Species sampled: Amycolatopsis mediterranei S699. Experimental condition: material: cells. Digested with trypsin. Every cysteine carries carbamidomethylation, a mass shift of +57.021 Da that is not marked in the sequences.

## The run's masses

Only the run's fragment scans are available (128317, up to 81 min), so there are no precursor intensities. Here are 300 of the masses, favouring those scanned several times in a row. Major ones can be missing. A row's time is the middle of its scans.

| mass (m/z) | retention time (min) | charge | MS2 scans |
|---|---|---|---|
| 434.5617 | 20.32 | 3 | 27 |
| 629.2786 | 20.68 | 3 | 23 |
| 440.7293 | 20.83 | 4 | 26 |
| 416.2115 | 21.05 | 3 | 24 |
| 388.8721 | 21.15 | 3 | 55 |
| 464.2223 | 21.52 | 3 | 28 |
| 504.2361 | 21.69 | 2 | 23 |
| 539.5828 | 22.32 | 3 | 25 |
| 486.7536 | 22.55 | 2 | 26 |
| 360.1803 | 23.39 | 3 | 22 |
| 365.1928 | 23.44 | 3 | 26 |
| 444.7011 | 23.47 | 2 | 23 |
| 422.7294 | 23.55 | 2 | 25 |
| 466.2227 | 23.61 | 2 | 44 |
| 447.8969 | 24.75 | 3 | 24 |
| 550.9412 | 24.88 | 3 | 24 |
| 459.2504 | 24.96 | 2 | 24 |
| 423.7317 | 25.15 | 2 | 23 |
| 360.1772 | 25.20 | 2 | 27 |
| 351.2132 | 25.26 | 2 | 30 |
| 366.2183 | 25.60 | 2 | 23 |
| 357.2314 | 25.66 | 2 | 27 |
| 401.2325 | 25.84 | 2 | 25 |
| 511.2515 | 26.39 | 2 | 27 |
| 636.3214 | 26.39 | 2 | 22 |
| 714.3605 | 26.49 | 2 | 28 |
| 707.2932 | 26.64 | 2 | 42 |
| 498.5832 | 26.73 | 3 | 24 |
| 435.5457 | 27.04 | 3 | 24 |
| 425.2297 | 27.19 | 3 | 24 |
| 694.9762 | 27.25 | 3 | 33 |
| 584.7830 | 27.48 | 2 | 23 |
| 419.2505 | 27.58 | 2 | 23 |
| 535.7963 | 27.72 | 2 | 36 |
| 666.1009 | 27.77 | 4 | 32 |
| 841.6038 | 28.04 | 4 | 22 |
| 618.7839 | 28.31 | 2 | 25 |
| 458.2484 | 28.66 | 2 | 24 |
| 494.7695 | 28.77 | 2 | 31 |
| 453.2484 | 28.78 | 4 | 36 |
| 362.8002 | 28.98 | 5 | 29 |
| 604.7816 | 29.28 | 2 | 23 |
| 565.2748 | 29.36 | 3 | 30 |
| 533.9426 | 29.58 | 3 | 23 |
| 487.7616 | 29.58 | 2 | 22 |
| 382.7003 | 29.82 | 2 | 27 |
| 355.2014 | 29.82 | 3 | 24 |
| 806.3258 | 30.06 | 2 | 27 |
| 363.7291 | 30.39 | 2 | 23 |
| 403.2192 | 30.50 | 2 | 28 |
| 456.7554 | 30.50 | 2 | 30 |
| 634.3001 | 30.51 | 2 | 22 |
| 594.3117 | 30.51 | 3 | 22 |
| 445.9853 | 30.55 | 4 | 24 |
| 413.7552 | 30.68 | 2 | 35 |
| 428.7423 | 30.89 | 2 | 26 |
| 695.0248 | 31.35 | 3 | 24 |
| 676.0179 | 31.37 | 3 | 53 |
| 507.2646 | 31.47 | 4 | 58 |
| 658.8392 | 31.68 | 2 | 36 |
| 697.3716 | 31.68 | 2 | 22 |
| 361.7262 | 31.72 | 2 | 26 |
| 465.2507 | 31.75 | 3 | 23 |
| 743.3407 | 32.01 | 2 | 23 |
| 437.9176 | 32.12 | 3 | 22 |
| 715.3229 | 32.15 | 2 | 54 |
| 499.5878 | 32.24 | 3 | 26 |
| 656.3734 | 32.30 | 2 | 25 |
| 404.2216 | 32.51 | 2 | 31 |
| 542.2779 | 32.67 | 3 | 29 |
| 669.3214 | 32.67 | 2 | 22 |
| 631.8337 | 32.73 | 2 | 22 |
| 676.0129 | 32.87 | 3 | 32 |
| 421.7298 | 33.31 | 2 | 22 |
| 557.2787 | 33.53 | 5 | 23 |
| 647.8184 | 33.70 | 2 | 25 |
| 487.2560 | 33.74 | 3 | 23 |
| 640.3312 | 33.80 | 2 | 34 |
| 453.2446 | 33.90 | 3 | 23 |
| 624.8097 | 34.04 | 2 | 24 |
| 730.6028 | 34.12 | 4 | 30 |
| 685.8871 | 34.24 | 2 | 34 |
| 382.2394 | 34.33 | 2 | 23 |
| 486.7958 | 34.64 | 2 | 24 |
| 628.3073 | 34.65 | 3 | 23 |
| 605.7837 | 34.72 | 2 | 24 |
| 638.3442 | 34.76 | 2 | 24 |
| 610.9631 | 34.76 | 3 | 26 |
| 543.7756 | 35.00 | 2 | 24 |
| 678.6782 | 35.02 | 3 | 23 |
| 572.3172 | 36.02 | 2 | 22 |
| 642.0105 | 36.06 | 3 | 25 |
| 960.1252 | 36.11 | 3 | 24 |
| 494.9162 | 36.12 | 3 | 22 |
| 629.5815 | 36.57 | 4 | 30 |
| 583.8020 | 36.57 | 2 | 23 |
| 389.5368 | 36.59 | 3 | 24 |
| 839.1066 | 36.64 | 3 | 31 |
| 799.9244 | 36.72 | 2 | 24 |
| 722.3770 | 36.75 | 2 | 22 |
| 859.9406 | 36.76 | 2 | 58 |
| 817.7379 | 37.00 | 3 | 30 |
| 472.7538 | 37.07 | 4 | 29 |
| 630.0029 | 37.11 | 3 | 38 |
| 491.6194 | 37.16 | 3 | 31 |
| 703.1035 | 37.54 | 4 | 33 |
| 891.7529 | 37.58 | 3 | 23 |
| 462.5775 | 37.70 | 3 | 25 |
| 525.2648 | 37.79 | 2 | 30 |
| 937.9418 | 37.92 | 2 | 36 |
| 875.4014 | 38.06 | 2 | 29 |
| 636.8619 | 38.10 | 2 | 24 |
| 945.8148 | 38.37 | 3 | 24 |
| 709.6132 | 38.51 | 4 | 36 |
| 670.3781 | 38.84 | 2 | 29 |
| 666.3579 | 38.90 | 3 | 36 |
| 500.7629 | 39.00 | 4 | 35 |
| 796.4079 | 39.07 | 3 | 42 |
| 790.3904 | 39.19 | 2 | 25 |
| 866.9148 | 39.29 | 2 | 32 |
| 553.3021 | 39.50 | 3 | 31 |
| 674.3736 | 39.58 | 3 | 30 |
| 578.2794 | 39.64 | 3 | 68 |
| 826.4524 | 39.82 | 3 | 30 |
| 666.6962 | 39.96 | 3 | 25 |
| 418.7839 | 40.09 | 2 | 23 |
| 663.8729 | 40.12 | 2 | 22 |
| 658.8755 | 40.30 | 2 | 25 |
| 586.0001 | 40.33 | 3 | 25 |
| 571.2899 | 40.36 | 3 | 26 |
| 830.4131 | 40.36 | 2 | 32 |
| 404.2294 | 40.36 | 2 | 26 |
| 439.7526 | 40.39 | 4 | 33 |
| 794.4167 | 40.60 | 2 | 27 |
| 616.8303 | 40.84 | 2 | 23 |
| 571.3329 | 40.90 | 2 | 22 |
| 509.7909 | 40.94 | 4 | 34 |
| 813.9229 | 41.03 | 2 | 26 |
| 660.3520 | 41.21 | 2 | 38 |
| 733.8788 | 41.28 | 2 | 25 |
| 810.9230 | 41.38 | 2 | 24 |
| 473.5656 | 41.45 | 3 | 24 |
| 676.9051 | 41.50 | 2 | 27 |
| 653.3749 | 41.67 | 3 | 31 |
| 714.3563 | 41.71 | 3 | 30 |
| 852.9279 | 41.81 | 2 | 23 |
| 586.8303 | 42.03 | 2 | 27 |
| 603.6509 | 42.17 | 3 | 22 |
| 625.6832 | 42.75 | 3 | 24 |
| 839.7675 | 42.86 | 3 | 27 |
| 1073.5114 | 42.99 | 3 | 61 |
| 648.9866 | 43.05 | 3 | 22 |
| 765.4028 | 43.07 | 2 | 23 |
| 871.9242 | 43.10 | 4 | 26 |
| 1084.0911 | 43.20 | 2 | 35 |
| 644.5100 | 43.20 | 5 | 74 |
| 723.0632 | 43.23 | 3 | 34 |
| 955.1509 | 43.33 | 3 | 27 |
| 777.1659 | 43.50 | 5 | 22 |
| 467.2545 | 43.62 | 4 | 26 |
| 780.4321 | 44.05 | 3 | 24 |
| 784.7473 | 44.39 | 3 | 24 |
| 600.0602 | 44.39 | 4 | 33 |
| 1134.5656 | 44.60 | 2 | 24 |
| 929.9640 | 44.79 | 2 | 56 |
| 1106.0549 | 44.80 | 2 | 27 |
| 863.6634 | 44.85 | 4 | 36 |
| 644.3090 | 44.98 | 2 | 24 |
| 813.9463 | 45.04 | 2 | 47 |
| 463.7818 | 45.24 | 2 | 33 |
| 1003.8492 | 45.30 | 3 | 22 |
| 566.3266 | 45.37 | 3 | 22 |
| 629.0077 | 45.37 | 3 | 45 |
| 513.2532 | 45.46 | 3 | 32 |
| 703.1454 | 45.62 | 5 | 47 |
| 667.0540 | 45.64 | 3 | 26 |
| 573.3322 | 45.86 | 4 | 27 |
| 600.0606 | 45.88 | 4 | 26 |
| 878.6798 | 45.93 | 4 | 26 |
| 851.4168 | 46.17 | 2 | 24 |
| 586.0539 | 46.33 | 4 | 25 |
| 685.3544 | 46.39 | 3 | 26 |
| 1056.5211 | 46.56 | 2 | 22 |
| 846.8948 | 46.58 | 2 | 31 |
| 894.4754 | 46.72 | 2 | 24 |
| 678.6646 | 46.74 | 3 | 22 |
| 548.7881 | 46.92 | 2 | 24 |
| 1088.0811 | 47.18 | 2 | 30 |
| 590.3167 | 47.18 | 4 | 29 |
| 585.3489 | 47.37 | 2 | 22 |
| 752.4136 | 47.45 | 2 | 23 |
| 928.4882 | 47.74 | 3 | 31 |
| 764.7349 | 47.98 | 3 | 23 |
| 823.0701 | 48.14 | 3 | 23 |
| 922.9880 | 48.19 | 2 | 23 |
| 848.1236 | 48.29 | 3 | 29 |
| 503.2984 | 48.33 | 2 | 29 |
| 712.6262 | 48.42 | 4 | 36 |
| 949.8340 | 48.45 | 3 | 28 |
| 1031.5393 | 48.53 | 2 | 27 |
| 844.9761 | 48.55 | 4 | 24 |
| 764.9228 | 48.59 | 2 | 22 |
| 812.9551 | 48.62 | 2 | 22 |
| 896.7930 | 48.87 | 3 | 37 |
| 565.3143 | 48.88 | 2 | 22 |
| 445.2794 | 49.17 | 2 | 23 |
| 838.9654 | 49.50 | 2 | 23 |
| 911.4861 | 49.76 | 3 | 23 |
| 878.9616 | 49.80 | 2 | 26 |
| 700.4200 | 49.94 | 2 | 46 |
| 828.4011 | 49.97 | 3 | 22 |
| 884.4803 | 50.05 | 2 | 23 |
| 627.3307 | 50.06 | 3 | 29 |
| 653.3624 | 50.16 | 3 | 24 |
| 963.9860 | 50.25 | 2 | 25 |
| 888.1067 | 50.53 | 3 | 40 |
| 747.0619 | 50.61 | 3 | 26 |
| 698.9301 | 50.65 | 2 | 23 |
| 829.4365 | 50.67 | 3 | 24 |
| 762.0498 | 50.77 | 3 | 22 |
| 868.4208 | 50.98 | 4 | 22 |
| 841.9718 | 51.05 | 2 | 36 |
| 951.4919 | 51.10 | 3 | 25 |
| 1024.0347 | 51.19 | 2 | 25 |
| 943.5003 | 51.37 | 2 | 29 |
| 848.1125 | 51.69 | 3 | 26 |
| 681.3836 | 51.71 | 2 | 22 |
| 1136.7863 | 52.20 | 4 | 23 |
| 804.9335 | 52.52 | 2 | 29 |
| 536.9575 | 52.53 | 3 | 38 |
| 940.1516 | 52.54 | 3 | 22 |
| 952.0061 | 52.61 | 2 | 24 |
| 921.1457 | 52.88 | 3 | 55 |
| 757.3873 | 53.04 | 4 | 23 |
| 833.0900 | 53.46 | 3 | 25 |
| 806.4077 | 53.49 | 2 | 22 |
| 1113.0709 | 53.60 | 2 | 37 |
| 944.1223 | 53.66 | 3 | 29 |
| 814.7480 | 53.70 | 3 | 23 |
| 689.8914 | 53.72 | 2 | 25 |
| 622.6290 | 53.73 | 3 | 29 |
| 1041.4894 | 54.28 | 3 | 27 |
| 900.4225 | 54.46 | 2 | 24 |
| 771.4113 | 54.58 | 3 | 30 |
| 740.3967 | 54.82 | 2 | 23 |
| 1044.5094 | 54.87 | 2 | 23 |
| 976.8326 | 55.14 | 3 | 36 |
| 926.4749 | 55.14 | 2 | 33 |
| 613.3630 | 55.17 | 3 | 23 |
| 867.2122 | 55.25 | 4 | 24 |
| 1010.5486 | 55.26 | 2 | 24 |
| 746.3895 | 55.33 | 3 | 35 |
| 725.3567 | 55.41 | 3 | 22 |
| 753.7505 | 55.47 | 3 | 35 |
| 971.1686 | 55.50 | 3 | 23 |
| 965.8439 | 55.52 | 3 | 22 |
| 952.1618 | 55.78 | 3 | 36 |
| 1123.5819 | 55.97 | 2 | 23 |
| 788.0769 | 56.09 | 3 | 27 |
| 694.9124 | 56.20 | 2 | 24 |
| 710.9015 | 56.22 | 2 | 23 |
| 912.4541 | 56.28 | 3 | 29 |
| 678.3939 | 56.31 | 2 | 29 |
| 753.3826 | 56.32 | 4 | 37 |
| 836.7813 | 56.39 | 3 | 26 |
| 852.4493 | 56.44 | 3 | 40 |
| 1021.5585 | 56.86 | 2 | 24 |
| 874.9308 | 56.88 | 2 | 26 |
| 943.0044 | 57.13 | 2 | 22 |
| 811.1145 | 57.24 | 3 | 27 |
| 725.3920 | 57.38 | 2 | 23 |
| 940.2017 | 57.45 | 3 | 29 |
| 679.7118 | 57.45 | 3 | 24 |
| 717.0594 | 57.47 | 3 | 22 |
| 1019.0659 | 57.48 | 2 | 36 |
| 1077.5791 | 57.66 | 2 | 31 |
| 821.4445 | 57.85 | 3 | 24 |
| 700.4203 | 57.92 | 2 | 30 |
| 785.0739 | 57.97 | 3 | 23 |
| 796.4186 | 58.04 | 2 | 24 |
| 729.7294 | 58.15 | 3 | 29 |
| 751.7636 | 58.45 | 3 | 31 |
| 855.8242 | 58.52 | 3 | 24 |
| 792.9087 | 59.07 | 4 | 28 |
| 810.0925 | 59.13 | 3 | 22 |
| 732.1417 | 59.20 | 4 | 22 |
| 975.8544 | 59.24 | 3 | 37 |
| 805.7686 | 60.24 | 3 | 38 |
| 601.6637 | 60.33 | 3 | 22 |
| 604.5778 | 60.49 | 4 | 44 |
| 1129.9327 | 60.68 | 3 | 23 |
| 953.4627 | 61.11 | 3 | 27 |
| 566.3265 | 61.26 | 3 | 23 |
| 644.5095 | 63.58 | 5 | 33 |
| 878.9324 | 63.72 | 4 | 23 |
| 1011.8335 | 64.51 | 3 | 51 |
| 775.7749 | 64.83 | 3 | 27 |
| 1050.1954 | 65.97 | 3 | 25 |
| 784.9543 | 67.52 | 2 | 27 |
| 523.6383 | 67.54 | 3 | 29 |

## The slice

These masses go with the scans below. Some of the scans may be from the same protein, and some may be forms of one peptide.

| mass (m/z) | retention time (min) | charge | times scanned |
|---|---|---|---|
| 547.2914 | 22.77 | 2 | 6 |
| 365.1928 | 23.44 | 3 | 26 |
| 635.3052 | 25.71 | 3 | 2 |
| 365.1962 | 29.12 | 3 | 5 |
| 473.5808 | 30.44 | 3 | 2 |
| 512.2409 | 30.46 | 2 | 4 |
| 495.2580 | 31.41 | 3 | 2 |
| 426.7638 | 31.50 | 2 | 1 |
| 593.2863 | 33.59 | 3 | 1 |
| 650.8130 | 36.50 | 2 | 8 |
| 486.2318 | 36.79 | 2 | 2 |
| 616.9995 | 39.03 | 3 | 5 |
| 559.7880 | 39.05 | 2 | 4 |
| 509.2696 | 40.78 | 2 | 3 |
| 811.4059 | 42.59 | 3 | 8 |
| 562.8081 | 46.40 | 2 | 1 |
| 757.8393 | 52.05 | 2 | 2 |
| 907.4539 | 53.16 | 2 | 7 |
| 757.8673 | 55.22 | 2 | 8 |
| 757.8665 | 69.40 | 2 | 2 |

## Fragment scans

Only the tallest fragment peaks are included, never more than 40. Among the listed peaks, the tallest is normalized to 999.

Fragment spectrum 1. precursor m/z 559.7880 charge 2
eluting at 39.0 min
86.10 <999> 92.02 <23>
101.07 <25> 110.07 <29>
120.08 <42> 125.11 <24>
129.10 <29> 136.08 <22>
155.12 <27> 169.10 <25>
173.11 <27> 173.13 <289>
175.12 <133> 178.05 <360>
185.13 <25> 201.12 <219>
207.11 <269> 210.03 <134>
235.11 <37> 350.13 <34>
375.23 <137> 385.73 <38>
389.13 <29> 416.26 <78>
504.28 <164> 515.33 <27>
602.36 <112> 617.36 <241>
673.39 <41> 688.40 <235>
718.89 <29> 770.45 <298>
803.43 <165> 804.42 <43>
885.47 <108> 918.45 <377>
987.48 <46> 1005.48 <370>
Putative peptide: LSDDALESLR
Confidence: 0.99
Other candidates: none in contention
Source protein: DUF885 domain-containing protein (RAM_11845, A0A9R0U7N8)
Matched peaks: 86.10 -> imm. L/I, 918.45 -> y8, 1005.48 -> y9, 173.13 -> a2, 617.36 -> y5, 688.40 -> y6, 201.12 -> b2, 803.43 -> y7, 504.28 -> y4, 375.23 -> y3, 175.12 -> y1, 987.48 -> y9-H2O, 389.13 -> int(SDDA), 185.13 -> int(AL)
Another precursor seems to contribute: SFDPASVGIAR (2+), giving 235.11 -> b2, 350.13 -> b3, 416.26 -> y4, 515.33 -> y5, 602.36 -> y6, 770.45 -> y8

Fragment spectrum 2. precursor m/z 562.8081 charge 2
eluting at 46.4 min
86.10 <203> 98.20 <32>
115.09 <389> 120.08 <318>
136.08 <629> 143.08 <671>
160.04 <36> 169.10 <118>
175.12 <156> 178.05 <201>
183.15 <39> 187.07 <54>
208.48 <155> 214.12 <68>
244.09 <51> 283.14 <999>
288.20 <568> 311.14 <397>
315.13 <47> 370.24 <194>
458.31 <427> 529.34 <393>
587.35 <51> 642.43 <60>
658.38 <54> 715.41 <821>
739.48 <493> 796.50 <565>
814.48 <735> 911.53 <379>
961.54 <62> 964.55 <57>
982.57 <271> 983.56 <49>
Putative peptide: YFVGAALDLR
Confidence: 0.99
Other candidates: none in contention
Source protein: DUF885 domain-containing protein (RAM_11845, A0A9R0U7N8)
Matched peaks: 283.14 -> a2, 715.41 -> y7, 814.48 -> y8, 136.08 -> imm. Y, 288.20 -> y2, 311.14 -> b2, 120.08 -> imm. F, 86.10 -> imm. L/I, 175.12 -> y1, 961.54 -> y9, 658.38 -> y6, 587.35 -> y5
Another precursor seems to contribute: AAADGPLAGILR (2+), giving 143.08 -> b2, 214.12 -> b3, 458.31 -> y4, 529.34 -> y5, 642.43 -> y6, 739.48 -> y7, 796.50 -> y8, 911.53 -> y9, 982.57 -> y10

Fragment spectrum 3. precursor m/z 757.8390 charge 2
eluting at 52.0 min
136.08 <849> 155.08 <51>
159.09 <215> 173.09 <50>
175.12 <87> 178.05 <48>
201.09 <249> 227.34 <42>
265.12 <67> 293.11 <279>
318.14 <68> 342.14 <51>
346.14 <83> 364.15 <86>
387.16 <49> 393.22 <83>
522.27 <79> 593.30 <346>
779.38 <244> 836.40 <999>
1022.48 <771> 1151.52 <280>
Putative peptide: EAYEWGWAEFAR
Confidence: 0.99
Other candidates: none in contention
Source protein: DUF885 domain-containing protein (RAM_11845, A0A9R0U7N8)
Matched peaks: 836.40 -> y7, 136.08 -> imm. Y, 1022.48 -> y8, 593.30 -> y5, 1151.52 -> y9, 293.11 -> int(YE), 201.09 -> b2, 779.38 -> y6, 159.09 -> imm. W, 175.12 -> y1, 364.15 -> b3, 346.14 -> b3-H2O, 393.22 -> y3, 522.27 -> y4, 265.12 -> int(YE-CO), 173.09 -> a2

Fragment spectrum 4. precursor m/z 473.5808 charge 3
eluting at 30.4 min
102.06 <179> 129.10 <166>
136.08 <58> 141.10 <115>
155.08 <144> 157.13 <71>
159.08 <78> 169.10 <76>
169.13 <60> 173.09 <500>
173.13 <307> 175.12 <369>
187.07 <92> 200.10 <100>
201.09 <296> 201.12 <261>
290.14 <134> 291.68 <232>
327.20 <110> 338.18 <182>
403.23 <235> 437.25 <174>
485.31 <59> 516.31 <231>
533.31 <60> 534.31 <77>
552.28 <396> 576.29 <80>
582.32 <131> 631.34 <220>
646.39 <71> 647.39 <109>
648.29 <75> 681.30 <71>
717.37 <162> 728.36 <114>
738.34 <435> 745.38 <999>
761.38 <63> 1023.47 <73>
Putative peptide: APVKDAVGEDVYR
Confidence: 0.99
Other candidates: none in contention
Source protein: DUF885 domain-containing protein (RAM_11845, A0A9R0U7N8)
Matched peaks: 738.34 -> y6, 552.28 -> y4, 175.12 -> y1, 338.18 -> y2, 102.06 -> imm. E, 437.25 -> y3, 582.32 -> b6, 141.10 -> a2, 576.29 -> y10 2+, 169.10 -> b2, 1023.47 -> y9, 136.08 -> imm. Y
Another precursor seems to contribute: AENDLLDR (2+), giving 201.09 -> b2, 290.14 -> y2, 403.23 -> y3, 516.31 -> y4, 631.34 -> y5, 745.38 -> y6

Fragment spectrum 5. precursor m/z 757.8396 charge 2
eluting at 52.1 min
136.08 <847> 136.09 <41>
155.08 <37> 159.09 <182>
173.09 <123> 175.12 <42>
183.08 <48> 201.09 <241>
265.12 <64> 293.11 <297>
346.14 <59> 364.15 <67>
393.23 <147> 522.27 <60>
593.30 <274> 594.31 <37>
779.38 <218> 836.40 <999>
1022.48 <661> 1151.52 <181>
The same precursor as scan 3 and at about the same time. Recurring here: that scan's y1, y3, y4, y5, y6, y7, y8 and y9.
Putative peptide: EAYEWGWAEFAR
Confidence: 0.99
Other candidates: none in contention
Source protein: DUF885 domain-containing protein (RAM_11845, A0A9R0U7N8)
Matched peaks: 836.40 -> y7, 136.08 -> imm. Y, 1022.48 -> y8, 293.11 -> int(YE), 593.30 -> y5, 201.09 -> b2, 779.38 -> y6, 159.09 -> imm. W, 1151.52 -> y9, 393.23 -> y3, 173.09 -> a2, 364.15 -> b3, 265.12 -> int(YE-CO), 522.27 -> y4, 346.14 -> b3-H2O, 183.08 -> b2-H2O, 175.12 -> y1

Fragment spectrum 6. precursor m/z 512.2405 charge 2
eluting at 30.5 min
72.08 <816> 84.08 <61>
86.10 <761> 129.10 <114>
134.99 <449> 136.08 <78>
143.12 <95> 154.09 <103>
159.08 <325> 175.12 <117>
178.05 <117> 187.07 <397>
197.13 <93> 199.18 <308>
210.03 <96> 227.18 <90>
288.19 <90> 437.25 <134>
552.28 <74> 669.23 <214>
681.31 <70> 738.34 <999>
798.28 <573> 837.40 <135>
Relative to scan 4, this peptide measures about 395.25 Da lighter. The peaks in common include scan 4's y1, y3, y4 and y6. Moved by the same mass: that scan's b6 to 187.07 (b2 here).
Putative peptide: DAVGEDVYR
Confidence: 0.99
Other candidates: none in contention
Source protein: DUF885 domain-containing protein (RAM_11845, A0A9R0U7N8)
Matched peaks: 738.34 -> y6, 72.08 -> imm. V, 187.07 -> b2, 159.08 -> a2, 837.40 -> y7, 437.25 -> y3, 175.12 -> y1, 136.08 -> imm. Y, 552.28 -> y4, 681.31 -> y5

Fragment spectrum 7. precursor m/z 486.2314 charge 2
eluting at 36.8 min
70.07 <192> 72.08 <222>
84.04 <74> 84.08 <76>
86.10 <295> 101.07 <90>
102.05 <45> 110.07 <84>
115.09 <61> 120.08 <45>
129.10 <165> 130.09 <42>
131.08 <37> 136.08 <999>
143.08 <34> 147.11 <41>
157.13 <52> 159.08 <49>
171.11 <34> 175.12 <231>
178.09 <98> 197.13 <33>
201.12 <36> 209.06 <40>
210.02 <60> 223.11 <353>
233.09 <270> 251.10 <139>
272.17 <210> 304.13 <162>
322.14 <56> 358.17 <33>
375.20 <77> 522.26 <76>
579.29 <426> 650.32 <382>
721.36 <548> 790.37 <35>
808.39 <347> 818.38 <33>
Putative peptide: YSAAGFAER
Confidence: 0.99
Other candidates: none in contention
Source protein: DUF885 domain-containing protein (RAM_11845, A0A9R0U7N8)
Matched peaks: 136.08 -> imm. Y, 721.36 -> y7, 579.29 -> y5, 650.32 -> y6, 223.11 -> a2, 808.39 -> y8, 233.09 -> b2-H2O, 175.12 -> y1, 304.13 -> b3-H2O, 251.10 -> b2, 375.20 -> y3, 522.26 -> y4, 84.04 -> imm. E-H2O, 115.09 -> int(AA-CO), 322.14 -> b3, 159.08 -> int(SA), 102.05 -> imm. E, 120.08 -> imm. F, 131.08 -> int(SA-CO), 790.37 -> y8-H2O, 143.08 -> int(AA), 358.17 -> y3-NH3

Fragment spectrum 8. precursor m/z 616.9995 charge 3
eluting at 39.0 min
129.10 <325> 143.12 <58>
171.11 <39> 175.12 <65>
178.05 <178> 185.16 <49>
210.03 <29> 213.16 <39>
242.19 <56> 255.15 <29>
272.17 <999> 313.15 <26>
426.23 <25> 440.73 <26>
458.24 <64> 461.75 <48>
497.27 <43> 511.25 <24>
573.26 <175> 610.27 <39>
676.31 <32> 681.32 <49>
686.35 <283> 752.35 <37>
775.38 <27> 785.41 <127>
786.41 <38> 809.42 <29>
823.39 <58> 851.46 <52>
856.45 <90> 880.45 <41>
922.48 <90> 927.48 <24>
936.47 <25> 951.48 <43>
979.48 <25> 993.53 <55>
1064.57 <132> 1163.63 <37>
Putative peptide: IKPGASPAEAAAVLDADPR
Confidence: 0.98
Other candidates: none in contention
Source protein: DUF885 domain-containing protein (RAM_11845, A0A9R0U7N8)
Matched peaks: 272.17 -> y2, 686.35 -> y6, 573.26 -> y5, 1064.57 -> b12, 785.41 -> y7, 856.45 -> y8, 175.12 -> y1, 458.24 -> y4, 143.12 -> int(AV-CO), 242.19 -> b2, 993.53 -> b11, 851.46 -> b9, 185.16 -> int(VL-CO), 461.75 -> b10 2+, 497.27 -> b11 2+, 213.16 -> int(VL), 171.11 -> int(AV), 1163.63 -> b13, 255.15 -> y2-NH3, 313.15 -> int(PGAS), 426.23 -> b9 2+, 927.48 -> y9, 511.25 -> int(PAEAAA)

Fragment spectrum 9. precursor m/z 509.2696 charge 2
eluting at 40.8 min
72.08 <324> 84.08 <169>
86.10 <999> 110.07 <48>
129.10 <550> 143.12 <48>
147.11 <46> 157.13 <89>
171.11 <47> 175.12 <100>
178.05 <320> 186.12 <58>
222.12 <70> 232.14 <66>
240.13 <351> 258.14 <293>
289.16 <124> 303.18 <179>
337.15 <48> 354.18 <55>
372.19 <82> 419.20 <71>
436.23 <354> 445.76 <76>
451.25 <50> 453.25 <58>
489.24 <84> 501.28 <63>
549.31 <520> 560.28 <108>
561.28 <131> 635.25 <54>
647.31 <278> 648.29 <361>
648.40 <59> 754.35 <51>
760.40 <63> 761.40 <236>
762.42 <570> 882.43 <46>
Putative peptide: SGLLSAADAGR
Confidence: 0.99
Other candidates: none in contention
Source protein: DUF885 domain-containing protein (RAM_11845, A0A9R0U7N8)
Matched peaks: 86.10 -> imm. L/I, 240.13 -> b3-H2O, 258.14 -> b3, 647.31 -> y7, 303.18 -> y3, 560.28 -> y6, 175.12 -> y1, 489.24 -> y5, 372.19 -> y8-NH3 2+, 232.14 -> y2

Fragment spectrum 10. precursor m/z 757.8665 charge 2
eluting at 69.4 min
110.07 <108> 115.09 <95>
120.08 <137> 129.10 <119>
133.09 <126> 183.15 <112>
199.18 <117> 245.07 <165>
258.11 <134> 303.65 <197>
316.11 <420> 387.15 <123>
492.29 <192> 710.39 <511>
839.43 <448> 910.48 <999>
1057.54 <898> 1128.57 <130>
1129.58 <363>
Putative peptide: AADEAFAEFAGFLR
Confidence: 0.99
Other candidates: none in contention
Source protein: DUF885 domain-containing protein (RAM_11845, A0A9R0U7N8)
Matched peaks: 910.48 -> y8, 1057.54 -> y9, 710.39 -> y6, 839.43 -> y7, 316.11 -> int(ADE), 492.29 -> y4, 245.07 -> int(DE), 120.08 -> imm. F, 258.11 -> b3, 1128.57 -> y10, 387.15 -> b4, 115.09 -> a2

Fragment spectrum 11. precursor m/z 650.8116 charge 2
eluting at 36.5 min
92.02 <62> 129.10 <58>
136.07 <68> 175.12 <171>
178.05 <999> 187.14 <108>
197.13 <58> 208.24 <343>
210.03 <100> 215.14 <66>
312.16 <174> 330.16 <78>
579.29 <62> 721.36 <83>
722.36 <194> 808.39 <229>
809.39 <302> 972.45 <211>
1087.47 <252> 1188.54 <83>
Compared with scan 7, the neutral mass is about 329.16 Da heavier. Shared peaks include that scan's y1, y5, y7 and y8.
Putative peptide: LTDYSAAGFAER
Confidence: 0.99
Other candidates: none in contention
Source protein: DUF885 domain-containing protein (RAM_11845, A0A9R0U7N8)
Matched peaks: 808.39 -> y8, 312.16 -> b3-H2O, 175.12 -> y1, 187.14 -> a2, 721.36 -> y7, 330.16 -> b3, 136.07 -> imm. Y, 215.14 -> b2, 579.29 -> y5, 197.13 -> b2-H2O

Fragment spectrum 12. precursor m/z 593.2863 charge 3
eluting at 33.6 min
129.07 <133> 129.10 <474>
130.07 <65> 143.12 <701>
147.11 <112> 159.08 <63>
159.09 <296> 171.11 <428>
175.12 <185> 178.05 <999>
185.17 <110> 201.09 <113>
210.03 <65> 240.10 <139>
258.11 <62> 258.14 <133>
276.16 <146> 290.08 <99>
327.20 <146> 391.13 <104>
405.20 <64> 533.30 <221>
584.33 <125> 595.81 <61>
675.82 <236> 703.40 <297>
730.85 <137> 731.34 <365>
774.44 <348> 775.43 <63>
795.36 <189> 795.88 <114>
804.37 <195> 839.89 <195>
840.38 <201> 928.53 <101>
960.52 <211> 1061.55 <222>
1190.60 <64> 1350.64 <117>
Putative peptide: VAEQCETWAGLKEEK
Confidence: 0.99
Other candidates: none in contention
Source protein: DUF885 domain-containing protein (RAM_11845, A0A9R0U7N8)
Matched peaks: 143.12 -> a2, 129.10 -> y1-H2O, 171.11 -> b2, 731.34 -> y12-NH3 2+, 774.44 -> y7, 703.40 -> y6, 159.09 -> imm. W, 675.82 -> y11 2+, 1061.55 -> y9, 533.30 -> y4, 960.52 -> y8, 804.37 -> y13 2+, 839.89 -> y14 2+, 795.36 -> y13-H2O 2+, 276.16 -> y2, 240.10 -> int(EQ-H2O), 730.85 -> y12-H2O 2+, 129.07 -> int(AG), 258.14 -> y2-H2O, 1350.64 -> y11, 201.09 -> int(AE), 147.11 -> y1, 391.13 -> int(CET), 290.08 -> int(CE), 405.20 -> y3, 1190.60 -> y10, 258.11 -> int(EQ), 595.81 -> y10 2+

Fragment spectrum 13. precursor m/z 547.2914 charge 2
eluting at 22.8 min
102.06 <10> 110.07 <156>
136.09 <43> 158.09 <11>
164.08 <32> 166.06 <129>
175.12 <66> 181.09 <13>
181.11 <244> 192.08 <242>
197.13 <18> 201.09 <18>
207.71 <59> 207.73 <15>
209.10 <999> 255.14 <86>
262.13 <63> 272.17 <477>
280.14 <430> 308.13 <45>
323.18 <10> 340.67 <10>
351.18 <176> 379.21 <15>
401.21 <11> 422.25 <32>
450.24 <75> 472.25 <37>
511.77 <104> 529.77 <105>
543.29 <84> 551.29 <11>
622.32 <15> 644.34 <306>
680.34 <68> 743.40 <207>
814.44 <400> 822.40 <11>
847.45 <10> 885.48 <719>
Putative peptide: AHAAVTAAEPR
Confidence: 0.99
Other candidates: none in contention
Source protein: DUF885 domain-containing protein (RAM_11845, A0A9R0U7N8)
Matched peaks: 209.10 -> b2, 885.48 -> y9, 272.17 -> y2, 280.14 -> b3, 814.44 -> y8, 644.34 -> y6, 181.11 -> a2, 743.40 -> y7, 351.18 -> b4, 110.07 -> imm. H, 511.77 -> y10 2+, 255.14 -> y2-NH3, 543.29 -> y5, 450.24 -> b5, 175.12 -> y1, 262.13 -> b3-H2O, 472.25 -> y4, 422.25 -> a5, 201.09 -> int(AE), 379.21 -> int(HAAV), 622.32 -> b7, 401.21 -> y3, 551.29 -> b6, 158.09 -> y1-NH3, 102.06 -> imm. E, 323.18 -> a4

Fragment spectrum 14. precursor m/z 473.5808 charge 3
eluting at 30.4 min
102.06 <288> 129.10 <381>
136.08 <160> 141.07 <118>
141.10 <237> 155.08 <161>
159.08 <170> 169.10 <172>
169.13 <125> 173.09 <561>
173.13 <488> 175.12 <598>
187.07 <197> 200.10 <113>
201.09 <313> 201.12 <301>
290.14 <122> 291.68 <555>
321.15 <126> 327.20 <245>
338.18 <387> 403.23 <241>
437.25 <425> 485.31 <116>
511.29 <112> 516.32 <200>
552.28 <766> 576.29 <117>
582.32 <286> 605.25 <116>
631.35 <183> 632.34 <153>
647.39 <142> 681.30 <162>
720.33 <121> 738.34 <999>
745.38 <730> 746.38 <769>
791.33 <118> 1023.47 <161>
Same precursor as scan 4 and at about the same time. Recurring here: scan 4's b6, y1, y2, y3, y4, y6, y9 and y10 2+.
Putative peptide: APVKDAVGEDVYR
Confidence: 0.99
Other candidates: none in contention
Source protein: DUF885 domain-containing protein (RAM_11845, A0A9R0U7N8)
Matched peaks: 738.34 -> y6, 552.28 -> y4, 175.12 -> y1, 437.25 -> y3, 338.18 -> y2, 102.06 -> imm. E, 582.32 -> b6, 141.10 -> a2, 169.10 -> b2, 1023.47 -> y9, 136.08 -> imm. Y, 321.15 -> y2-NH3, 720.33 -> y6-H2O, 576.29 -> y10 2+, 511.29 -> b5

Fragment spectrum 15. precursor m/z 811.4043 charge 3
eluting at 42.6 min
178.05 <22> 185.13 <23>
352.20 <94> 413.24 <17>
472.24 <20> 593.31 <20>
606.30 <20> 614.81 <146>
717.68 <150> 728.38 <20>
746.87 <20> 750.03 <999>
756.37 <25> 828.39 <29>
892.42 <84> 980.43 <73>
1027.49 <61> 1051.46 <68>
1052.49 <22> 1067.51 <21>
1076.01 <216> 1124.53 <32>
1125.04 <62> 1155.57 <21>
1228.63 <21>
Putative peptide: IAPPGGGVGAYYTPPSEDFARPGR
Confidence: 0.90
Other candidates: none in contention
Source protein: DUF885 domain-containing protein (RAM_11845, A0A9R0U7N8)
Matched peaks: 750.03 -> y22 3+, 1076.01 -> y21 2+, 717.68 -> y21 3+, 614.81 -> y11 2+, 352.20 -> y6 2+, 892.42 -> y16 2+, 1125.04 -> y22 2+ iso1, 1027.49 -> y20 2+, 1124.53 -> y22 2+, 828.39 -> y14 2+, 185.13 -> b2, 1067.51 -> y21-NH3 2+, 746.87 -> y13 2+, 606.30 -> y11-NH3 2+

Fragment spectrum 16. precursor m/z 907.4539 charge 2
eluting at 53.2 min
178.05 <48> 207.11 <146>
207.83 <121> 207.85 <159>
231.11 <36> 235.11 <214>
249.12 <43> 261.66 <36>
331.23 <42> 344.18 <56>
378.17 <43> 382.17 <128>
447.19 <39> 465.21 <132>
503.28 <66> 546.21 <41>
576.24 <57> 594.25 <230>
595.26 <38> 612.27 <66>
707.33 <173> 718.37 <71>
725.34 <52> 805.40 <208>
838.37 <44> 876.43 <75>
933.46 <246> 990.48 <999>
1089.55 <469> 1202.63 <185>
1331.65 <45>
Putative peptide: SFFTELVGGASSQGDALK
Confidence: 0.99
Other candidates: none in contention
Source protein: DUF885 domain-containing protein (RAM_11845, A0A9R0U7N8)
Matched peaks: 990.48 -> y11, 1089.55 -> y12, 933.46 -> y10, 594.25 -> b5-H2O, 235.11 -> b2, 805.40 -> y8, 1202.63 -> y13, 707.33 -> b6-H2O, 207.11 -> a2, 465.21 -> b4-H2O, 382.17 -> b3, 876.43 -> y9, 718.37 -> y7, 503.28 -> y5, 612.27 -> b5, 344.18 -> int(TEL), 725.34 -> b6, 249.12 -> int(FT), 331.23 -> y3

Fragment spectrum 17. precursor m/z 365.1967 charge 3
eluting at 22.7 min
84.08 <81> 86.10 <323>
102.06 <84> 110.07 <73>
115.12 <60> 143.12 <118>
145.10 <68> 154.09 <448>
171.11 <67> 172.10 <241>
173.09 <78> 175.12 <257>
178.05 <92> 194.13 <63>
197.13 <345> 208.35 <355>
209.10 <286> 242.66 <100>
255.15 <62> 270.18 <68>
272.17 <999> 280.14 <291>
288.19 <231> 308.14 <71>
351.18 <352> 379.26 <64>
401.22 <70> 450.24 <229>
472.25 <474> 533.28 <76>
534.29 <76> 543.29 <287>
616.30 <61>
Same neutral mass as scan 13, at another charge and at about the same time. Shared peaks include scan 13's b3, b4, b5, y1, y2, y3, y4 and y5.
Putative peptide: AHAAVTAAEPR
Confidence: 0.99
Other candidates: none in contention
Source protein: DUF885 domain-containing protein (RAM_11845, A0A9R0U7N8)
Matched peaks: 272.17 -> y2, 472.25 -> y4, 351.18 -> b4, 280.14 -> b3, 543.29 -> y5, 209.10 -> b2, 175.12 -> y1, 450.24 -> b5, 143.12 -> int(AV-CO), 102.06 -> imm. E, 173.09 -> int(TA), 533.28 -> b6-H2O, 110.07 -> imm. H, 401.22 -> y3, 145.10 -> int(TA-CO), 171.11 -> int(AV), 255.15 -> y2-NH3

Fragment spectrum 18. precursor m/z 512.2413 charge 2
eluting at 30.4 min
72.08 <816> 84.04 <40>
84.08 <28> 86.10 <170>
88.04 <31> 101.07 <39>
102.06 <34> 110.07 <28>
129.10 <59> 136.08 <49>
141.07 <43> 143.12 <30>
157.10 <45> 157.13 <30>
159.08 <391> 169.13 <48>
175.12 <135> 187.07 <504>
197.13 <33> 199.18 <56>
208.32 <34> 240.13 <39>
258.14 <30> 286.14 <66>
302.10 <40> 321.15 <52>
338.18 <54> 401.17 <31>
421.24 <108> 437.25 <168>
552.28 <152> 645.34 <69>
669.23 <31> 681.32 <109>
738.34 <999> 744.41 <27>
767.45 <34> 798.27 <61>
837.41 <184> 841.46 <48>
Same precursor as scan 6 and at about the same time. Shared peaks include that scan's b2, y1, y3, y4, y5, y6 and y7.
Putative peptide: DAVGEDVYR
Confidence: 0.99
Other candidates: none in contention
Source protein: DUF885 domain-containing protein (RAM_11845, A0A9R0U7N8)
Matched peaks: 738.34 -> y6, 72.08 -> imm. V, 187.07 -> b2, 159.08 -> a2, 837.41 -> y7, 437.25 -> y3, 552.28 -> y4, 175.12 -> y1, 681.32 -> y5, 286.14 -> b3, 129.10 -> int(VG-CO), 338.18 -> y2, 321.15 -> y2-NH3, 136.08 -> imm. Y, 157.10 -> int(VG), 302.10 -> int(GED), 84.04 -> imm. E-H2O, 102.06 -> imm. E, 401.17 -> int(VGED), 88.04 -> a1, 258.14 -> a3

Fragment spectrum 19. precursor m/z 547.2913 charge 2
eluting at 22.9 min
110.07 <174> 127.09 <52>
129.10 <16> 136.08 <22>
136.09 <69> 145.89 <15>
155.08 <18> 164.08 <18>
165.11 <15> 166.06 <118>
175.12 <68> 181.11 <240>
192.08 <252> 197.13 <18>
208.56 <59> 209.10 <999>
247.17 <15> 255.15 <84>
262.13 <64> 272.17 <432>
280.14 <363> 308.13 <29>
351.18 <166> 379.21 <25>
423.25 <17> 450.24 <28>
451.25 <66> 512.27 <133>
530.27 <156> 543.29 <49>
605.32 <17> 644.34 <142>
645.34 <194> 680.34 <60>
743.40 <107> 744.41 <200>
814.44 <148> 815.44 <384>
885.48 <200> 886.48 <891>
The same precursor as scan 13 and at about the same time. The peaks in common include scan 13's b5, y1, y2, y5, y6, y7, y8 and y9.
Putative peptide: AHAAVTAAEPR
Confidence: 0.99
Other candidates: none in contention
Source protein: DUF885 domain-containing protein (RAM_11845, A0A9R0U7N8)
Matched peaks: 209.10 -> b2, 272.17 -> y2, 280.14 -> b3, 181.11 -> a2, 885.48 -> y9, 110.07 -> imm. H, 351.18 -> b4, 814.44 -> y8, 644.34 -> y6, 743.40 -> y7, 255.15 -> y2-NH3, 175.12 -> y1, 262.13 -> b3-H2O, 543.29 -> y5, 450.24 -> b5, 379.21 -> int(HAAV)

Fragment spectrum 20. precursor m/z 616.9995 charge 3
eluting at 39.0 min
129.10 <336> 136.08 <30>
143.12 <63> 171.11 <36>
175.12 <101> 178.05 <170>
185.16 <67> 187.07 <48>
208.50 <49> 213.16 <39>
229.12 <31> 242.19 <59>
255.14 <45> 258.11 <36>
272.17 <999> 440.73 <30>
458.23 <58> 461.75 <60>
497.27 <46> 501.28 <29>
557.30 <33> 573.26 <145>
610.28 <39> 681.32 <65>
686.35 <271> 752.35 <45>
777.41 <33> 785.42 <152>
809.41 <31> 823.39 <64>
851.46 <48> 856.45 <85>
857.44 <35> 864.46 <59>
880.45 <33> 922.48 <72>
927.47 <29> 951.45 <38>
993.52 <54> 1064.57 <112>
The same precursor as scan 8 and at about the same time. Shared peaks include that scan's b12, y1, y2, y4, y5, y6, y7 and y8.
Putative peptide: IKPGASPAEAAAVLDADPR
Confidence: 0.98
Other candidates: none in contention
Source protein: DUF885 domain-containing protein (RAM_11845, A0A9R0U7N8)
Matched peaks: 272.17 -> y2, 686.35 -> y6, 785.42 -> y7, 573.26 -> y5, 1064.57 -> b12, 175.12 -> y1, 856.45 -> y8, 185.16 -> int(VL-CO), 143.12 -> int(AV-CO), 461.75 -> b10 2+, 242.19 -> b2, 458.23 -> y4, 993.52 -> b11, 851.46 -> b9, 187.07 -> int(DA), 497.27 -> b11 2+, 255.14 -> y2-NH3, 213.16 -> int(VL), 171.11 -> int(AV), 229.12 -> int(LD)

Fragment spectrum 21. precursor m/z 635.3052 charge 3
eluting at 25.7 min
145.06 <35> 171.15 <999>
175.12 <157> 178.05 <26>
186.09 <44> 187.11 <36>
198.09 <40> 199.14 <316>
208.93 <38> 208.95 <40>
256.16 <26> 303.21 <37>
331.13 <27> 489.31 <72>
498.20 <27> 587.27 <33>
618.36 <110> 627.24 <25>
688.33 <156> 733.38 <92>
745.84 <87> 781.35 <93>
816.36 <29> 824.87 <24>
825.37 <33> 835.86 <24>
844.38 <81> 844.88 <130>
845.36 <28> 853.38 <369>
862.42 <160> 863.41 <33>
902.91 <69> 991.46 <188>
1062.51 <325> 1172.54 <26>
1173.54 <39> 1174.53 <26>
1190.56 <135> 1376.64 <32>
Putative peptide: VVGSADGQQAEEDESVKR
Confidence: 0.99
Other candidates: none in contention
Source protein: XRE family transcriptional regulator (RAM_00455, A0A9R0NQ70)
Matched peaks: 171.15 -> a2, 853.38 -> y16 2+, 1062.51 -> y9, 199.14 -> b2, 991.46 -> y8, 862.42 -> y7, 175.12 -> y1, 688.33 -> y12 2+, 1190.56 -> y10, 844.88 -> y16-NH3 2+, 618.36 -> y5, 781.35 -> y14 2+, 733.38 -> y6, 745.84 -> y13 2+, 844.38 -> y16-H2O 2+, 489.31 -> y4, 902.91 -> y17 2+, 186.09 -> int(GQ), 1173.54 -> y10-NH3, 303.21 -> y2, 187.11 -> int(SV), 145.06 -> int(GS), 587.27 -> y10-NH3 2+, 825.37 -> b9-NH3, 816.36 -> y15-NH3 2+, 331.13 -> int(GSAD), 1172.54 -> y10-H2O, 256.16 -> b3, 824.87 -> y15 2+

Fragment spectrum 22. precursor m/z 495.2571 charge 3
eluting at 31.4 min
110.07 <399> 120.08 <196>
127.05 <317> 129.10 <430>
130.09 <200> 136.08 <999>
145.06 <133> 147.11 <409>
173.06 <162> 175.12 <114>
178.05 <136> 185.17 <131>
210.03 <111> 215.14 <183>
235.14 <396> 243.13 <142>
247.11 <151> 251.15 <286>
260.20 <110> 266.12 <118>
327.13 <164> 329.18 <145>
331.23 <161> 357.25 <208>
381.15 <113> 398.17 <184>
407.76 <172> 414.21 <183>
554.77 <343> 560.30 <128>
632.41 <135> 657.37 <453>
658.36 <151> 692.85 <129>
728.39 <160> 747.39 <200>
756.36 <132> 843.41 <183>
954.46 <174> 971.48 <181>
Putative peptide: VYLHQDAPNDALK
Confidence: 0.99
Other candidates: none in contention
Source protein: XRE family transcriptional regulator (RAM_00455, A0A9R0NQ70)
Matched peaks: 136.08 -> imm. Y, 657.37 -> y6, 129.10 -> y1-H2O, 147.11 -> y1, 110.07 -> imm. H, 235.14 -> a2, 554.77 -> y10 2+, 251.15 -> int(LH), 130.09 -> y1-NH3, 398.17 -> int(DAPN), 843.41 -> y8, 414.21 -> b7 2+, 971.48 -> y9, 954.46 -> y9-NH3, 327.13 -> int(PND), 331.23 -> y3, 728.39 -> y7, 329.18 -> y6 2+, 756.36 -> b6, 692.85 -> y12 2+, 560.30 -> y5, 266.12 -> int(HQ), 381.15 -> int(HQD), 260.20 -> y2

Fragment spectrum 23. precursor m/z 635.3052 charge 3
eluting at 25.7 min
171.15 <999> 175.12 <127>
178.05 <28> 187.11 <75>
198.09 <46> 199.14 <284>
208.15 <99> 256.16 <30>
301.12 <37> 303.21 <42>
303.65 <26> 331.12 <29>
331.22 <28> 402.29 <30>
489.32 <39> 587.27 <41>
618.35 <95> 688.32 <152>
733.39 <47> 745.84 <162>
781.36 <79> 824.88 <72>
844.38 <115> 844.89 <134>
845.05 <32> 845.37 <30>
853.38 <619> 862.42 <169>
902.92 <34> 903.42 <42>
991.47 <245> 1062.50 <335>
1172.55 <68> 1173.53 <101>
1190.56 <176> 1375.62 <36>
Same precursor as scan 21 and at about the same time. The peaks in common include scan 21's y8, y9, y10, y12 2+, y13 2+, y14 2+, y16 2+ and y17 2+.
Putative peptide: VVGSADGQQAEEDESVKR
Confidence: 0.99
Other candidates: none in contention
Source protein: XRE family transcriptional regulator (RAM_00455, A0A9R0NQ70)
Matched peaks: 171.15 -> a2, 853.38 -> y16 2+, 1062.50 -> y9, 199.14 -> b2, 991.47 -> y8, 1190.56 -> y10, 862.42 -> y7, 745.84 -> y13 2+, 688.32 -> y12 2+, 175.12 -> y1, 844.38 -> y16-H2O 2+, 1173.53 -> y10-NH3, 618.35 -> y5, 781.36 -> y14 2+, 187.11 -> int(SV), 1172.55 -> y10-H2O, 733.39 -> y6, 903.42 -> y17 2+ iso1, 303.21 -> y2, 587.27 -> y10-NH3 2+, 489.32 -> y4, 301.12 -> int(DGQ), 902.92 -> y17 2+, 256.16 -> b3, 402.29 -> y3, 331.12 -> int(GSAD)

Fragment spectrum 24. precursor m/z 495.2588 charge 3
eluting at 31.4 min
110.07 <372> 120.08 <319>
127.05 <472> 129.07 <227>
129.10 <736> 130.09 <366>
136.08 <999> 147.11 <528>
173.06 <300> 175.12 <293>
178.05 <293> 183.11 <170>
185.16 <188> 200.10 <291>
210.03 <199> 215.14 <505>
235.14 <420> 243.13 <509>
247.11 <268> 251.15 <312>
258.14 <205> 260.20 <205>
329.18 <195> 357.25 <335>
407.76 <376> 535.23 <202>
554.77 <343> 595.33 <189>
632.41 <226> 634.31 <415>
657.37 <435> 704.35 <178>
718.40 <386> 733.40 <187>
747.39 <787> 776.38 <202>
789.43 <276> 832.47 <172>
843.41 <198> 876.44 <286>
Same precursor as scan 22 and at about the same time. Recurring here: scan 22's y1, y2, y6 2+, y8 and y10 2+.
Putative peptide: VYLHQDAPNDALK
Confidence: 0.90
Other candidates: none in contention
Source protein: XRE family transcriptional regulator (RAM_00455, A0A9R0NQ70)
Matched peaks: 136.08 -> imm. Y, 129.10 -> y1-H2O, 147.11 -> y1, 235.14 -> a2, 110.07 -> imm. H, 130.09 -> y1-NH3, 554.77 -> y10 2+, 260.20 -> y2, 843.41 -> y8, 329.18 -> y6 2+

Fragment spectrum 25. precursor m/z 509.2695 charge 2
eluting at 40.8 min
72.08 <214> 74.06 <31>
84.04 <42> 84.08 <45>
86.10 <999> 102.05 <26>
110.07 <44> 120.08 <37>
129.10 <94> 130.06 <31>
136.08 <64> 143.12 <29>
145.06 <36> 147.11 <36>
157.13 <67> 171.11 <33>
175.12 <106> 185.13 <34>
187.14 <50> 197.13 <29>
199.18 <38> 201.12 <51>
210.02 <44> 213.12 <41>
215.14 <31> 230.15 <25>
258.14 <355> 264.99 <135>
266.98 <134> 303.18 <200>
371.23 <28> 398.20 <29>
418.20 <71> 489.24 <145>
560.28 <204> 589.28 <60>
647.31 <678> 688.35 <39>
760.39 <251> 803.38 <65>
The same precursor as scan 9 and at about the same time. Recurring here: scan 9's b3, y1, y3, y5, y6 and y7.
Putative peptide: SGLLSAADAGR
Confidence: 0.99
Other candidates: none in contention
Source protein: DUF885 domain-containing protein (RAM_11845, A0A9R0U7N8)
Matched peaks: 86.10 -> imm. L/I, 647.31 -> y7, 258.14 -> b3, 760.39 -> y8, 560.28 -> y6, 303.18 -> y3, 489.24 -> y5, 175.12 -> y1, 418.20 -> y4, 201.12 -> int(LS), 145.06 -> b2, 171.11 -> int(GL), 143.12 -> int(GL-CO), 371.23 -> b4, 230.15 -> a3

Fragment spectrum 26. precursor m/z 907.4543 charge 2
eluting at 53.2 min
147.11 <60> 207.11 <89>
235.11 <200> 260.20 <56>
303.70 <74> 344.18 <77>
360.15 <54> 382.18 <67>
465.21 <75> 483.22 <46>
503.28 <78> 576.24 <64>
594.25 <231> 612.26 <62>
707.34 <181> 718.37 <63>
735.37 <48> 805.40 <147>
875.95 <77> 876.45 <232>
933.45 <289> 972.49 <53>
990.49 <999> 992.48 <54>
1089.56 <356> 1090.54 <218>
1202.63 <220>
Same precursor as scan 16 and at about the same time. The peaks in common include scan 16's y5, y7, y8, y9, y10, y11, y12 and y13.
Putative peptide: SFFTELVGGASSQGDALK
Confidence: 0.99
Other candidates: none in contention
Source protein: DUF885 domain-containing protein (RAM_11845, A0A9R0U7N8)
Matched peaks: 990.49 -> y11, 1089.56 -> y12, 933.45 -> y10, 876.45 -> y9, 594.25 -> b5-H2O, 1202.63 -> y13, 235.11 -> b2, 707.34 -> b6-H2O, 805.40 -> y8, 207.11 -> a2, 503.28 -> y5, 344.18 -> int(TEL), 465.21 -> b4-H2O, 382.18 -> b3, 718.37 -> y7, 612.26 -> b5, 147.11 -> y1, 260.20 -> y2, 360.15 -> int(SSQG), 972.49 -> y11-H2O, 483.22 -> b4

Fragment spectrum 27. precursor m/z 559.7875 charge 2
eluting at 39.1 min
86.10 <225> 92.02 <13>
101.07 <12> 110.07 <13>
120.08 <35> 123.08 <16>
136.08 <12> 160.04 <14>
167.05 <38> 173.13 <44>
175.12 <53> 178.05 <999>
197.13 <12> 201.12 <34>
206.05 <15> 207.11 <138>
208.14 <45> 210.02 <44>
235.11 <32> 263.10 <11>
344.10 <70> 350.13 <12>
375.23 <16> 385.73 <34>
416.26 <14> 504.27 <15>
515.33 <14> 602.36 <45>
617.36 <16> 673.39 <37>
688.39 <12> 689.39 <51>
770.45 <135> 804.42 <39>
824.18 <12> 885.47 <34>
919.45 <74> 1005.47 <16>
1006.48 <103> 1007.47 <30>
Same precursor as scan 1 and at about the same time. The peaks in common include scan 1's b2, y1, y3, y4, y5, y6 and y9.
Putative peptide: LSDDALESLR
Confidence: 0.99
Other candidates: none in contention
Source protein: DUF885 domain-containing protein (RAM_11845, A0A9R0U7N8)
Matched peaks: 86.10 -> imm. L/I, 175.12 -> y1, 173.13 -> a2, 201.12 -> b2, 375.23 -> y3, 617.36 -> y5, 1005.47 -> y9, 504.27 -> y4, 688.39 -> y6
Another precursor seems to contribute: SFDPASVGIAR (2+), giving 235.11 -> b2, 350.13 -> b3, 416.26 -> y4, 515.33 -> y5, 602.36 -> y6, 673.39 -> y7, 770.45 -> y8, 885.47 -> y9

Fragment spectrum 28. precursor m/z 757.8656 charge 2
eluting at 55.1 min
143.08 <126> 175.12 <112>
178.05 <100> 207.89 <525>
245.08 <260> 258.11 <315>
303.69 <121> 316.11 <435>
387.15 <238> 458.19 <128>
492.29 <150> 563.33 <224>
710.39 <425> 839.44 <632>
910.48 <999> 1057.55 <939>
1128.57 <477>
Same precursor as scan 10, but 14 min earlier. Recurring here: scan 10's b3, b4, y4, y6, y7, y8, y9 and y10.
Putative peptide: AADEAFAEFAGFLR
Confidence: 0.99
Other candidates: none in contention
Source protein: DUF885 domain-containing protein (RAM_11845, A0A9R0U7N8)
Matched peaks: 910.48 -> y8, 1057.55 -> y9, 839.44 -> y7, 1128.57 -> y10, 316.11 -> int(ADE), 710.39 -> y6, 258.11 -> b3, 245.08 -> int(DE), 387.15 -> b4, 563.33 -> y5, 492.29 -> y4, 458.19 -> b5, 143.08 -> b2, 175.12 -> y1

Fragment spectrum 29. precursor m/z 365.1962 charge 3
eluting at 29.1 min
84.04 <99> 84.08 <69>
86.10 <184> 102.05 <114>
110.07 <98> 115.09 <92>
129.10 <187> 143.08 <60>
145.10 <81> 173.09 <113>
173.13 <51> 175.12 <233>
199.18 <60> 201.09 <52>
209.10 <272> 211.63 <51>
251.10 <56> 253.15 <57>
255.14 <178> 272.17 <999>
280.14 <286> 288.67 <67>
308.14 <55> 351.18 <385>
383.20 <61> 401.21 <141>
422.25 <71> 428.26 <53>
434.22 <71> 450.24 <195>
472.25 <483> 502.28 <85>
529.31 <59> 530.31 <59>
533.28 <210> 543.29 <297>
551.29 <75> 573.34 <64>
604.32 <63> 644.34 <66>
Same neutral mass as scan 19, in a different charge state, but 6 min later. Shared peaks include that scan's b2, b3, b4, b5, y1, y2, y5 and y6.
Putative peptide: AHAAVTAAEPR
Confidence: 0.99
Other candidates: none in contention
Source protein: DUF885 domain-containing protein (RAM_11845, A0A9R0U7N8)
Matched peaks: 272.17 -> y2, 472.25 -> y4, 351.18 -> b4, 543.29 -> y5, 280.14 -> b3, 209.10 -> b2, 175.12 -> y1, 533.28 -> b6-H2O, 450.24 -> b5, 255.14 -> y2-NH3, 401.21 -> y3, 102.05 -> imm. E, 173.09 -> int(TA), 84.04 -> imm. E-H2O, 110.07 -> imm. H, 115.09 -> int(AA-CO), 145.10 -> int(TA-CO), 551.29 -> b6, 422.25 -> a5, 644.34 -> y6, 604.32 -> b7-H2O, 383.20 -> y3-H2O, 143.08 -> int(AA), 201.09 -> int(AE)

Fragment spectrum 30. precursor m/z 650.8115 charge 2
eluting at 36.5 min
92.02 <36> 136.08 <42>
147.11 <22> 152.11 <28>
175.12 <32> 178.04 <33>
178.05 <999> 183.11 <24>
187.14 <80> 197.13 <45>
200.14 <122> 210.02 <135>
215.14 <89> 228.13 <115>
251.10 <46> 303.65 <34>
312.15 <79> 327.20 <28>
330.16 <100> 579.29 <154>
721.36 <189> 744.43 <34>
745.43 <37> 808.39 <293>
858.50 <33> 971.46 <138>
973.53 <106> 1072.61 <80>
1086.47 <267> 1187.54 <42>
Same precursor as scan 11 and at about the same time. Recurring here: that scan's b2, b3, y1, y5, y7 and y8.
Putative peptide: LTDYSAAGFAER
Confidence: 0.99
Other candidates: none in contention
Source protein: DUF885 domain-containing protein (RAM_11845, A0A9R0U7N8)
Matched peaks: 808.39 -> y8, 1086.47 -> y10, 721.36 -> y7, 579.29 -> y5, 971.46 -> y9, 330.16 -> b3, 215.14 -> b2, 187.14 -> a2, 312.15 -> b3-H2O, 251.10 -> int(YS), 197.13 -> b2-H2O, 136.08 -> imm. Y, 1187.54 -> y11, 175.12 -> y1

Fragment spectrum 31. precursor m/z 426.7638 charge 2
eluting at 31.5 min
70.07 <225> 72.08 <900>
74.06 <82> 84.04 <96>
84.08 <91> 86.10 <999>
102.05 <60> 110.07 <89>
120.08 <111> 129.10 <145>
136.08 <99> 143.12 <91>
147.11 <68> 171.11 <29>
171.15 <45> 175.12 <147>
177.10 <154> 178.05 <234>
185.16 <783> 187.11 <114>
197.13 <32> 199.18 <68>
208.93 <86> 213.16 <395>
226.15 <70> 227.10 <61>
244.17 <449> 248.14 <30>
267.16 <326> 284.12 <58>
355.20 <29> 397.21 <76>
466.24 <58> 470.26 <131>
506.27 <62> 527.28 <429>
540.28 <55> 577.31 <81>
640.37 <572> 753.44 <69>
Putative peptide: VLIGPEPK
Confidence: 0.99
Other candidates: none in contention
Source protein: ATP-dependent DNA helicase (RAM_09070, A0A9R0U758)
Matched peaks: 86.10 -> imm. L/I, 72.08 -> imm. V, 185.16 -> a2, 640.37 -> y6, 244.17 -> y2, 527.28 -> y5, 213.16 -> b2, 70.07 -> imm. P, 129.10 -> y1-H2O, 470.26 -> y4, 84.04 -> imm. E-H2O, 84.08 -> imm. K-NH3, 143.12 -> int(IG-CO), 397.21 -> int(IGPE), 226.15 -> y2-H2O, 753.44 -> y7, 147.11 -> y1, 227.10 -> int(PE), 102.05 -> imm. E, 284.12 -> int(GPE), 355.20 -> y3-H2O, 171.11 -> int(IG)

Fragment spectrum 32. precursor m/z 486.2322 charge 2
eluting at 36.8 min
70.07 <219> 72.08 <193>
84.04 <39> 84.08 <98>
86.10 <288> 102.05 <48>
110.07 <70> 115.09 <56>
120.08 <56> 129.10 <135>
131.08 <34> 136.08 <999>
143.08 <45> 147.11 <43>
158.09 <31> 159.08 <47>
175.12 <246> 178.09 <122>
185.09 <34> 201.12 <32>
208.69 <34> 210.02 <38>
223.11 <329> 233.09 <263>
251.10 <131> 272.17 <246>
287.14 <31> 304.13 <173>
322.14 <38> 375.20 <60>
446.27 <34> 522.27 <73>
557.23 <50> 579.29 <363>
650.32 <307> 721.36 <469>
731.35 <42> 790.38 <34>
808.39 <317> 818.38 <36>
Same precursor as scan 7 and at about the same time. Shared peaks include that scan's b3, y1, y3, y4, y5, y6, y7 and y8.
Putative peptide: YSAAGFAER
Confidence: 0.99
Other candidates: none in contention
Source protein: DUF885 domain-containing protein (RAM_11845, A0A9R0U7N8)
Matched peaks: 136.08 -> imm. Y, 721.36 -> y7, 579.29 -> y5, 223.11 -> a2, 808.39 -> y8, 650.32 -> y6, 233.09 -> b2-H2O, 175.12 -> y1, 304.13 -> b3-H2O, 251.10 -> b2, 522.27 -> y4, 375.20 -> y3, 120.08 -> imm. F, 115.09 -> int(AA-CO), 102.05 -> imm. E, 159.08 -> int(SA), 143.08 -> int(AA), 84.04 -> imm. E-H2O, 322.14 -> b3, 790.38 -> y8-H2O, 131.08 -> int(SA-CO), 158.09 -> y1-NH3, 287.14 -> y2-NH3

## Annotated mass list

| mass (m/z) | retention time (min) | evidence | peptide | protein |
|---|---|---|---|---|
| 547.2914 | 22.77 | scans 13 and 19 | AHAAVTAAEPR | DUF885 domain-containing protein (A0A9R0U7N8) |
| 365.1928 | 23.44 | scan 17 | AHAAVTAAEPR | DUF885 domain-containing protein (A0A9R0U7N8) |
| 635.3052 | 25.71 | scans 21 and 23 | VVGSADGQQAEEDESVKR | XRE family transcriptional regulator (A0A9R0NQ70) |
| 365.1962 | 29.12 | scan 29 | AHAAVTAAEPR | DUF885 domain-containing protein (A0A9R0U7N8) |
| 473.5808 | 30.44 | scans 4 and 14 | APVKDAVGEDVYR | DUF885 domain-containing protein (A0A9R0U7N8) |
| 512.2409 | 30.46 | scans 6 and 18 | DAVGEDVYR | DUF885 domain-containing protein (A0A9R0U7N8) |
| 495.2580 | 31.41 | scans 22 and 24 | VYLHQDAPNDALK | XRE family transcriptional regulator (A0A9R0NQ70) |
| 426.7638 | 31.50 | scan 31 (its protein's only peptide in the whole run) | VLIGPEPK | ATP-dependent DNA helicase (A0A9R0U758) (rests on one peptide) |
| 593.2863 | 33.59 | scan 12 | VAEQCETWAGLKEEK | DUF885 domain-containing protein (A0A9R0U7N8) |
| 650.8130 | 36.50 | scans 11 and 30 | LTDYSAAGFAER | DUF885 domain-containing protein (A0A9R0U7N8) |
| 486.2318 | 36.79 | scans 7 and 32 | YSAAGFAER | DUF885 domain-containing protein (A0A9R0U7N8) |
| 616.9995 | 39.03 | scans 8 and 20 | IKPGASPAEAAAVLDADPR | DUF885 domain-containing protein (A0A9R0U7N8) |
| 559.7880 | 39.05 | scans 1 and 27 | LSDDALESLR | DUF885 domain-containing protein (A0A9R0U7N8) |
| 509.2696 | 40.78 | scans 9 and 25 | SGLLSAADAGR | DUF885 domain-containing protein (A0A9R0U7N8) |
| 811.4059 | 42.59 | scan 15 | IAPPGGGVGAYYTPPSEDFARPGR | DUF885 domain-containing protein (A0A9R0U7N8) |
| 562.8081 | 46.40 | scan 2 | YFVGAALDLR | DUF885 domain-containing protein (A0A9R0U7N8) |
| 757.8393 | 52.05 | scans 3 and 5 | EAYEWGWAEFAR | DUF885 domain-containing protein (A0A9R0U7N8) |
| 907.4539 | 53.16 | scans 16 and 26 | SFFTELVGGASSQGDALK | DUF885 domain-containing protein (A0A9R0U7N8) |
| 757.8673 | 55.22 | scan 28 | AADEAFAEFAGFLR | DUF885 domain-containing protein (A0A9R0U7N8) |
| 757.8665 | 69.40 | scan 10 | AADEAFAEFAGFLR | DUF885 domain-containing protein (A0A9R0U7N8) |

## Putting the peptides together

- Scans 1, 2, 3, 4, 5, 6, 7, 8, 9, 10, 11, 12, 13, 14, 15, 16, 17, 18, 19, 20, 25, 26, 27, 28, 29, 30 and 32: 14 peptides of DUF885 domain-containing protein (RAM_11845, A0A9R0U7N8). These scans cover residues 32-43, 50-60, 135-145, 155-187, 196-209, 216-228, 233-254, 266-284, 300-309 and 326-349 of its 554 residues.
- Scans 21, 22, 23 and 24: 2 peptides of XRE family transcriptional regulator (RAM_00455, A0A9R0NQ70). These scans cover residues 105-122 and 267-279 of its 461 residues.